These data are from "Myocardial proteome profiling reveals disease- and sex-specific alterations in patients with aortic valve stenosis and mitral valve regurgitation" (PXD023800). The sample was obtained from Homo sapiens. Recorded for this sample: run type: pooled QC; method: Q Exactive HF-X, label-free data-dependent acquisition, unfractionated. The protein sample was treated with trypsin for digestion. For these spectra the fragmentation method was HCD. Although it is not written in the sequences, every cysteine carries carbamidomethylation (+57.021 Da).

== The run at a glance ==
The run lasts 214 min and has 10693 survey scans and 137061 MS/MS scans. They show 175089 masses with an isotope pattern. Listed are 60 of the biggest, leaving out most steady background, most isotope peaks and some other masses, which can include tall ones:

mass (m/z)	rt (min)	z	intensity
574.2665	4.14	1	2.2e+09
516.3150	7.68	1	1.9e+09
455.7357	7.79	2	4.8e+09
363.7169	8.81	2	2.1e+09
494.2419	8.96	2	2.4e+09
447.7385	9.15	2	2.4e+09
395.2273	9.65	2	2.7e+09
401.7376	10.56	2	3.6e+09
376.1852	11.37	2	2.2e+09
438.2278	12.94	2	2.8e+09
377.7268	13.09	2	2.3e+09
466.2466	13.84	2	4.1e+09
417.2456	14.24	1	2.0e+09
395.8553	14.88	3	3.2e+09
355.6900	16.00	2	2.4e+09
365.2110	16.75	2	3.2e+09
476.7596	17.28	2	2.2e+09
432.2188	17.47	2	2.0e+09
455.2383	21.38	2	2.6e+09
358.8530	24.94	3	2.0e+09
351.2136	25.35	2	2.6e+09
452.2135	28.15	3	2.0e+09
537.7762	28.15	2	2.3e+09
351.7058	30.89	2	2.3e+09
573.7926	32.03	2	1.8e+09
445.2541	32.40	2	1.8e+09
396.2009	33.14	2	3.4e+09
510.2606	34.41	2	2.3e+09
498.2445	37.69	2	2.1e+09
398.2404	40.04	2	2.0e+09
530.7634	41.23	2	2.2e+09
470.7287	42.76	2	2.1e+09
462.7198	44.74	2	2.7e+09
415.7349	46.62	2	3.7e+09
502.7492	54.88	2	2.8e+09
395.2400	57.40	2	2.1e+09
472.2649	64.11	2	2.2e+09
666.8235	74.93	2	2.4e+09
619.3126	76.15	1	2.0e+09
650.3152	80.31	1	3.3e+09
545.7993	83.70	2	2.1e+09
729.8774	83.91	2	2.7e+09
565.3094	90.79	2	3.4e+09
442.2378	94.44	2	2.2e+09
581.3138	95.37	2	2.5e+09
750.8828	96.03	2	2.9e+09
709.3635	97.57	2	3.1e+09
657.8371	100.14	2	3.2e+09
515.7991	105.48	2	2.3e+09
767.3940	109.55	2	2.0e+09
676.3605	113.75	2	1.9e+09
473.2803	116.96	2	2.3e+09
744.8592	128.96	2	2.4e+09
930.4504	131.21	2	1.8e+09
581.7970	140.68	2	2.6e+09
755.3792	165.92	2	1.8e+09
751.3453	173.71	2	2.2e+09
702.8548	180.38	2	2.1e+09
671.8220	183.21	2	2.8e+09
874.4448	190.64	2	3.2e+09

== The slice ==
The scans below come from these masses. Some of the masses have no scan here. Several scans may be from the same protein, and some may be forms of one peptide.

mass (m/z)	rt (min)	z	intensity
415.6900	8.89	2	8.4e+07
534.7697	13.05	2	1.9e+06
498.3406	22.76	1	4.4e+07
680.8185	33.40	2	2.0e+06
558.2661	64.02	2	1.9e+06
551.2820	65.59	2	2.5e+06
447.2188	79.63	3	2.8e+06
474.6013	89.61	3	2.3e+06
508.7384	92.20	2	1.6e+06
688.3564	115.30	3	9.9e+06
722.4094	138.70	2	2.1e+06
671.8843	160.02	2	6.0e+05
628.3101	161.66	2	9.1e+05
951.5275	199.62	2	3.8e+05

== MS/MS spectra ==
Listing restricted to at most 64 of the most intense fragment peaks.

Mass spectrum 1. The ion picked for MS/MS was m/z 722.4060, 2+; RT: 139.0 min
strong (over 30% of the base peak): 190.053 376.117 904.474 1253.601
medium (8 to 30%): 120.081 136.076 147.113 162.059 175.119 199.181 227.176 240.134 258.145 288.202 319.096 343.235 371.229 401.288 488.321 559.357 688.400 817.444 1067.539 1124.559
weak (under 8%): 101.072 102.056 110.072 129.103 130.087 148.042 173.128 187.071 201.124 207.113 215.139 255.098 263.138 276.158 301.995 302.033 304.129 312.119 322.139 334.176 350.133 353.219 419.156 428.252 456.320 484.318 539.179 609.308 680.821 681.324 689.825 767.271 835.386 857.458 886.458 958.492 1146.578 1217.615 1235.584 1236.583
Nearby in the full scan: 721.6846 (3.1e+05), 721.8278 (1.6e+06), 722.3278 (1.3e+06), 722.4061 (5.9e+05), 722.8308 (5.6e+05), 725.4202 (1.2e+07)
Peak labels:
- y1, 147.113
- y2, 276.158
- y7, 857.458
- y8, 958.492
- y10, 1146.578
- y11, 1217.615
- y11++, 609.308
- b2, 227.176
- y1-H2O, 129.103
- y1-NH3, 130.087
- y2-H2O, 258.145
- y3-H2O, 371.229
- y4-H2O, 484.318
- a2, 199.181
- Imm-E, 102.056
Sequence: LLASTTPEEILEK, probability 45%; another sequence or form, probability 55%
From: UPF0235 protein C15orf40 (C15orf40, Q8WUR7), if the peptide is right

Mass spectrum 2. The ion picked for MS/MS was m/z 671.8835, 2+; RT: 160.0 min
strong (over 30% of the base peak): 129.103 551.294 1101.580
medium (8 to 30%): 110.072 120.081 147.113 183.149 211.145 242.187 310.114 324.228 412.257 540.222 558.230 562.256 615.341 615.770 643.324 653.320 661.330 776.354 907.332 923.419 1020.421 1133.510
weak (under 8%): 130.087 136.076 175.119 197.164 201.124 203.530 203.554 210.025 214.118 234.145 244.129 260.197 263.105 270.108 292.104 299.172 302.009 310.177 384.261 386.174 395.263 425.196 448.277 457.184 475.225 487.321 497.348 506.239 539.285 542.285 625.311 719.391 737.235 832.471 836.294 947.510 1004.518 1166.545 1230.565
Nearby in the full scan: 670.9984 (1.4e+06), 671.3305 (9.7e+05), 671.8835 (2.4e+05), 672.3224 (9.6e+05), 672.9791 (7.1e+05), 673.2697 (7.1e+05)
Peak labels: -
Sequence: no peptide assigned

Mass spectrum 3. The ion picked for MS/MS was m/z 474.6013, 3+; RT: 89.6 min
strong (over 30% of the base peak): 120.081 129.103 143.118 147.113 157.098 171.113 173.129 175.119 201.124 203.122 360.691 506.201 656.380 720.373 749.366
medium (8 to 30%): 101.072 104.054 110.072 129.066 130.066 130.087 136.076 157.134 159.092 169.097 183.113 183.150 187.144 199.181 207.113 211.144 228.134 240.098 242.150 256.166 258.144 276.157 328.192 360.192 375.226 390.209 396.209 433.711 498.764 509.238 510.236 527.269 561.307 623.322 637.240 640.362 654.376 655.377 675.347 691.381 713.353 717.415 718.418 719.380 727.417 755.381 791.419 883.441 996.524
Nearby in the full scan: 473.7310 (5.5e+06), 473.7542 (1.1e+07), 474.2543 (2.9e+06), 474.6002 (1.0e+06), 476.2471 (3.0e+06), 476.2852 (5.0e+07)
Peak labels:
- y1, 175.119
- y3, 390.209
- y4, 527.269
- y6, 755.381
- y7, 883.441
- y8, 996.524
- y8++, 498.764
- b2, 171.113
- b3, 242.150
- y5-NH3, 623.322
- y7-NH3++, 433.711
- a2, 143.118
- internal AAI, 256.166
- Imm-Q, 101.072
- Imm-H, 110.072
Sequence: AVAAIIQDIHSQR, probability 99%
From: RNA-binding protein 20 (RBM20, Q5T481)

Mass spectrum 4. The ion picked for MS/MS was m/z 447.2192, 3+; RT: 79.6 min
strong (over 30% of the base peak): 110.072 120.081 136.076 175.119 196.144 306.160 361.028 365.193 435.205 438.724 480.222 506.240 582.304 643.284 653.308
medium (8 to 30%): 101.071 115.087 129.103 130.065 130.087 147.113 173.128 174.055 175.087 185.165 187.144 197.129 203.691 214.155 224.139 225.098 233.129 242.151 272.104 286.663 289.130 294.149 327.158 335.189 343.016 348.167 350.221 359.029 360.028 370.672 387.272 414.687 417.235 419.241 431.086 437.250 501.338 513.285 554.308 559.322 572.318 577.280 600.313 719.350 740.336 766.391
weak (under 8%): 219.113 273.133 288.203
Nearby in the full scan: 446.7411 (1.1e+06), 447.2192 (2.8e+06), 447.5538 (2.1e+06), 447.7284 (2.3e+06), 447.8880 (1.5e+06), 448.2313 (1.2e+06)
Peak labels:
- y1, 175.119
- y2, 365.193
- y3, 480.222
- y4, 643.284
- y5, 740.336
- y5++, 370.672
- b3, 350.221
- b4, 437.250
- b5, 600.313
- y2-NH3, 348.167
- b4-H2O, 419.241
- b5-H2O, 582.304
- a2, 185.165
- a5, 572.318
- Imm-H, 110.072
- Imm-Y, 136.076
Sequence: LVHSYPYDW(kyn)R, probability 90%
From: Isoleucine--tRNA ligase, mitochondrial (IARS2, Q9NSE4)

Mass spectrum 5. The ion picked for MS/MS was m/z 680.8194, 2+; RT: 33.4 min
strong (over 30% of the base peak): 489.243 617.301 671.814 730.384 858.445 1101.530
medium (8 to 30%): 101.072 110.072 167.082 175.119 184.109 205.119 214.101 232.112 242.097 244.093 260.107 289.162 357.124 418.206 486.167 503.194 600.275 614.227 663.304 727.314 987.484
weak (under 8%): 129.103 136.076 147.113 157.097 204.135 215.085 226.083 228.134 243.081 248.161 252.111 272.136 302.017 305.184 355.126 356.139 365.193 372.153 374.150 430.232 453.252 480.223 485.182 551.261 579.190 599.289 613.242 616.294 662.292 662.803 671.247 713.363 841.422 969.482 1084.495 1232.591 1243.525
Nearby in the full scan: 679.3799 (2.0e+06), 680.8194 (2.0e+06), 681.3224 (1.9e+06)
Peak labels:
- y1, 175.119
- y2, 289.162
- y3, 418.206
- y4, 489.243
- y5, 617.301
- y6, 730.384
- y7, 858.445
- y8, 987.484
- y9, 1101.530
- b2, 260.107
- b3, 374.150
- b4, 503.194
- y2-NH3, 272.136
- y5-H2O, 599.289
- y5-NH3, 600.275
- y6-NH3, 713.363
- y7-NH3, 841.422
- y8-H2O, 969.482
- y9-NH3, 1084.495
- b2-H2O, 242.097
- b2-NH3, 243.081
- b3-H2O, 356.139
- b3-NH3, 357.124
- b4-H2O, 485.182
- b4-NH3, 486.167
- b5-H2O, 613.242
- b5-NH3, 614.227
- b6-NH3, 727.314
- a1, 101.072
- a2, 232.112
- precursor-H2O++, 671.814
- internal NE-H2O, 226.083
- internal NE, 244.093
- internal NEQ, 372.153
Sequence: QMNEQLQAENR, probability 99%
From: Isoform 3 of Protein phosphatase 1 regulatory subunit 12B (PPP1R12B, O60237-3)

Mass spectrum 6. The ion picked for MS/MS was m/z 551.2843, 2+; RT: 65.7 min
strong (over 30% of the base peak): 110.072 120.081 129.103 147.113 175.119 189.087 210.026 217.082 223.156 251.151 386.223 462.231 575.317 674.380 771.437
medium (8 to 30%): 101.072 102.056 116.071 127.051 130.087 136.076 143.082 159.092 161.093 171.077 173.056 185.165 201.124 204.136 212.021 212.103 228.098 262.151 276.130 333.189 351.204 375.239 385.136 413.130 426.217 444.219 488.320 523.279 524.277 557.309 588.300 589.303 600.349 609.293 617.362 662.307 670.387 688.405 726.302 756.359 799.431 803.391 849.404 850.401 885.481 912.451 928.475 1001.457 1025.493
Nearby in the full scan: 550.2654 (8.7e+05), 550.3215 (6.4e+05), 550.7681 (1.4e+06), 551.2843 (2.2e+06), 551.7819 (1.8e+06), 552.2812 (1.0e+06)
Peak labels:
- y1, 175.119
- y3, 375.239
- y4, 488.320
- y5, 617.362
- y6, 674.380
- y7, 771.437
- y7++, 386.223
- y8, 885.481
- b2, 217.082
- a2, 189.087
- Imm-E, 102.056
Sequence: SENPGEISLR, probability 90%
From: Sorting nexin-18 (SNX18, Q96RF0)

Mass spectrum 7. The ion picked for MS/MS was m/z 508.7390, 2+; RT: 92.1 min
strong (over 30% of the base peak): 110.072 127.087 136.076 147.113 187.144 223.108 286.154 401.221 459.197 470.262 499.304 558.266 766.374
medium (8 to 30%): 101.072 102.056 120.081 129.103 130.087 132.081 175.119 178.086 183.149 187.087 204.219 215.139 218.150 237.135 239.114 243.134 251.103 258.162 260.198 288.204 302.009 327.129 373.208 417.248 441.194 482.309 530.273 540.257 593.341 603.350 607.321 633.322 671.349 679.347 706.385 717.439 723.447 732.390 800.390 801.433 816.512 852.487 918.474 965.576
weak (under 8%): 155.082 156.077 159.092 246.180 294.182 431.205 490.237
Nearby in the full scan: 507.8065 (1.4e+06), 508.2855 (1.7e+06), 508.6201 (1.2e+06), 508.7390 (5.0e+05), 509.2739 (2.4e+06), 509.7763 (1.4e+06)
Peak labels:
- y1, 175.119
- y2, 288.204
- y3, 417.248
- y5, 679.347
- y6, 766.374
- b2, 251.103
- a2, 223.108
- Imm-E, 102.056
- Imm-F, 120.081
- Imm-Y, 136.076
Sequence: SYSFDEIR, probability 98%
From: Nicotinamide phosphoribosyltransferase (NAMPT, P43490)
Probably mixed in: HTGYVIELQHVVK, charge 3, m/z 508.29; its peaks: y1 147.113, b2 239.114, y2 246.180, b4 459.197, y4 482.309, b5 558.266, b6 671.349, b7 800.390, y8 965.576

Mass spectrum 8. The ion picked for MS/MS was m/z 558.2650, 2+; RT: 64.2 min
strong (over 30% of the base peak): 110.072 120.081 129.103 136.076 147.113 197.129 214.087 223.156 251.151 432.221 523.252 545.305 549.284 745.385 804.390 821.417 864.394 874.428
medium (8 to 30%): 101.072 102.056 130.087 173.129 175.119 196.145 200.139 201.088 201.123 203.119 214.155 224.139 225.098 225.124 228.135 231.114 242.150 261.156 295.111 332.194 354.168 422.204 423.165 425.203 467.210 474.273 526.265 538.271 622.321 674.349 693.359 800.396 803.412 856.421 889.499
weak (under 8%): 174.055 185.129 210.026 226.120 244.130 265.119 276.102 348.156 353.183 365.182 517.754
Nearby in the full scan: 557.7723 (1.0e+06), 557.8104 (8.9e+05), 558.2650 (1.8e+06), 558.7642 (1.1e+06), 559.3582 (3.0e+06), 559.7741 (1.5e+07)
Peak labels:
- y1, 147.113
- y2, 365.182
- y3, 422.204
- y4, 523.252
- y5, 622.321
- y6, 693.359
- y7, 821.417
- b2, 295.111
- y1-H2O, 129.103
- y1-NH3, 130.087
- y2-NH3, 348.156
- y7-H2O, 803.412
- y7-NH3, 804.390
- b2-CH4SO, 231.114
- precursor-CH4SO++, 526.265
- Imm-Q, 101.072
- Imm-F, 120.081
Sequence: FM(ox)QAVTGW(diox)K, probability 90%
From: Angiotensinogen (AGT, P01019)

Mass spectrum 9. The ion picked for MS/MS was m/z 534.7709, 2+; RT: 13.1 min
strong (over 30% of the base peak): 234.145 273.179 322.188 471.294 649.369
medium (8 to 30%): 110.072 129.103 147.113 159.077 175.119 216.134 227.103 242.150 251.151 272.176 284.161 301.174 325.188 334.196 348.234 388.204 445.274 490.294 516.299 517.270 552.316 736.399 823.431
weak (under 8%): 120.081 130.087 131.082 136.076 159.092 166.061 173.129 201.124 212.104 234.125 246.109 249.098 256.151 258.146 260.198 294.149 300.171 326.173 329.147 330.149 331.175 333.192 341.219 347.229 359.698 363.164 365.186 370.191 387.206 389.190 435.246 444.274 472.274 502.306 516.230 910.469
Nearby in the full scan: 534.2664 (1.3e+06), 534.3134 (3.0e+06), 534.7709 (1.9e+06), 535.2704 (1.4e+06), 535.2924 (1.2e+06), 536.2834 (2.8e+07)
Peak labels:
- y1, 147.113
- y3, 341.219
- y6, 552.316
- y7, 649.369
- y7++, 325.188
- y8, 736.399
- y9, 823.431
- y10, 910.469
- b2, 159.077
- b3, 246.109
- y1-H2O, 129.103
- y1-NH3, 130.087
- y8-H2O++, 359.698
- a2, 131.082
Sequence: TGSSSPPGGPPK, probability 99%
From: Paxillin (PXN, P49023)

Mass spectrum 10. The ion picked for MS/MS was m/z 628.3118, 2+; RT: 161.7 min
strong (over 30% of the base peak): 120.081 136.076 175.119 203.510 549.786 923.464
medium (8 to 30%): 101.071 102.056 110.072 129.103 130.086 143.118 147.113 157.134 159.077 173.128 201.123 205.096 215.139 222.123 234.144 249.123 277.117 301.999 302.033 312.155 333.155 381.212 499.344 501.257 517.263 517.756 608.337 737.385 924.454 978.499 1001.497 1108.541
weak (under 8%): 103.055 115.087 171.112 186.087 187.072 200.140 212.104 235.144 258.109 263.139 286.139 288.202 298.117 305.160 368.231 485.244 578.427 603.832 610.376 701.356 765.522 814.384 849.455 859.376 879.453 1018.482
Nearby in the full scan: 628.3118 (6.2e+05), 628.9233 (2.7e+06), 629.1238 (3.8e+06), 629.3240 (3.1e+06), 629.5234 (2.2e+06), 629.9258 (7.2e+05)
Peak labels:
- y1, 147.113
- y2, 234.144
- y3, 381.212
- y5, 608.337
- y6, 737.385
- y7, 923.464
- y9, 1108.541
- b2, 205.096
- b3, 333.155
- y1-H2O, 129.103
- y1-NH3, 130.086
- y8-H2O++, 517.263
- y8-NH3++, 517.756
- a3, 305.160
- Imm-Q, 101.071
- Imm-E, 102.056
- Imm-F, 120.081
Sequence: FGQWENIFSK, probability 99%
From: F-box only protein 40 (FBXO40, Q9UH90)

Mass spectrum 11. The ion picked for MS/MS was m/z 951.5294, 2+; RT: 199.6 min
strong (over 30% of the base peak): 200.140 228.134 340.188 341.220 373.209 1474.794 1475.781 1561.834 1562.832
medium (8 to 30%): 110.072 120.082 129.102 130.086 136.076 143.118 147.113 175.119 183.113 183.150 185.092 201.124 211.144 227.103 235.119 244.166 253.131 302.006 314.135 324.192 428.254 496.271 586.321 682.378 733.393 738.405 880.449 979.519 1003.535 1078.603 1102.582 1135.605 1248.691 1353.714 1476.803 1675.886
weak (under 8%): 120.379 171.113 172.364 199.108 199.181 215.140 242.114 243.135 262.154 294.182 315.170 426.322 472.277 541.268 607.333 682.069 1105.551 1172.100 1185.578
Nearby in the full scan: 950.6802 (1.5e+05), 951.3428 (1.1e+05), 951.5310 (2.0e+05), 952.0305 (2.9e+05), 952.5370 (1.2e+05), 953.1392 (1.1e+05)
Peak labels:
- y1, 147.113
- y3, 373.209
- y4, 472.277
- y5, 586.321
- y6, 733.393
- y7, 880.449
- y8, 979.519
- y9, 1078.603
- y10, 1135.605
- y11, 1248.691
- y13, 1474.794
- y14, 1561.834
- b2, 228.134
- b3, 341.220
- b4, 428.254
- y1-H2O, 129.102
- y1-NH3, 130.086
- b3-NH3, 324.192
- a2, 200.140
- internal LG-CO, 143.118
- internal LG, 171.113
- internal IS-H2O, 183.113
- internal SP, 185.092
- internal PE-CO, 199.108
- internal IS, 201.124
- internal EL-CO, 215.140
- internal PE, 227.103
- internal EL, 243.135
- internal SPE, 314.135
- internal PEL, 340.188
- Imm-F, 120.082
- y14 iso1, 1562.832
Sequence: NLISPELGVVFFNVPEK, probability 90%
From: Microtubule-associated protein 1A (MAP1A, P78559)

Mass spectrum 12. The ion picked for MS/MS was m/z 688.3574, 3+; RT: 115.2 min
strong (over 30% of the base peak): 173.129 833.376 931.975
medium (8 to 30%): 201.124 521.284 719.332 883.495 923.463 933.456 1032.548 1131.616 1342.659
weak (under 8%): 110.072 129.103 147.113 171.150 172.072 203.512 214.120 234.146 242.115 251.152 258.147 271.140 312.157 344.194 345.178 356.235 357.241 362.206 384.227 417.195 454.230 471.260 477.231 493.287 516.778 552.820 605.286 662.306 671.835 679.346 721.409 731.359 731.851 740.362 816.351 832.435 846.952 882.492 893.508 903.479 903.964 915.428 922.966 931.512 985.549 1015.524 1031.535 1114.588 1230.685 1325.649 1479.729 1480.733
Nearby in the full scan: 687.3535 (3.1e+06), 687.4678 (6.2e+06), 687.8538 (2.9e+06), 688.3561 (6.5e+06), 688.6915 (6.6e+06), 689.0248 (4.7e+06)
Peak labels:
- y1, 147.113
- y2, 234.146
- y3, 362.206
- y4, 477.231
- y5, 605.286
- y6, 662.306
- y7, 719.332
- y8, 833.376
- y8++, 417.195
- y13, 1342.659
- y13++, 671.835
- y14, 1479.729
- y14++, 740.362
- y18++, 931.975
- b2, 201.124
- b3, 258.147
- b5, 471.260
- b7, 721.409
- b10, 1032.548
- b10++, 516.778
- b11, 1131.616
- b12, 1230.685
- y1-H2O, 129.103
- y3-H2O, 344.194
- y3-NH3, 345.178
- y8-NH3, 816.351
- y9-NH3, 915.428
- y13-NH3, 1325.649
- y14-H2O++, 731.359
- y14-NH3++, 731.851
- y18-H2O++, 922.966
- y18-NH3++, 923.463
- b5-NH3, 454.230
- b10-NH3, 1015.524
- b11-NH3, 1114.588
- a2, 173.129
- internal GN, 172.072
- internal NV, 214.120
- internal IH, 251.152
- internal GNV, 271.140
- internal PDV, 312.157
- internal LGNV, 384.227
- Imm-H, 110.072
- y14 iso1, 1480.733
Sequence: SLGNVIHPDVVVNGGQDQSK, probability 99%
From: Isoleucine--tRNA ligase, mitochondrial (IARS2, Q9NSE4)

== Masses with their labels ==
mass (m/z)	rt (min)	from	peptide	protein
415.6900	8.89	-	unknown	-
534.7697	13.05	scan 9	TGSSSPPGGPPK	PXN
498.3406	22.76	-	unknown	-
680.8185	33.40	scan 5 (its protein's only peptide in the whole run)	QMNEQLQAENR	PPP1R12B (rests on one peptide)
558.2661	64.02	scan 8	FM(ox)QAVTGW(diox)K	AGT
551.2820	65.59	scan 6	SENPGEISLR	SNX18
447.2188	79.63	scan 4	LVHSYPYDW(kyn)R	IARS2
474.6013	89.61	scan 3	AVAAIIQDIHSQR	RBM20
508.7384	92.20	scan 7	SYSFDEIR	NAMPT
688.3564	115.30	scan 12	SLGNVIHPDVVVNGGQDQSK	IARS2
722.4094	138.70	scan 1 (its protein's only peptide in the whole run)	LLASTTPEEILEK (only a guess)	C15orf40, if the peptide is right (rests on one peptide)
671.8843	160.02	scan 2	unknown	-
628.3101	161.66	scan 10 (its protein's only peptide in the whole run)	FGQWENIFSK	FBXO40 (rests on one peptide)
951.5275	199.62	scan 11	NLISPELGVVFFNVPEK	MAP1A

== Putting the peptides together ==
- Scans 4 and 12: 2 peptides of Isoleucine--tRNA ligase, mitochondrial (IARS2, Q9NSE4). These scans cover residues 459-468 and 668-687 of its 1012 residues.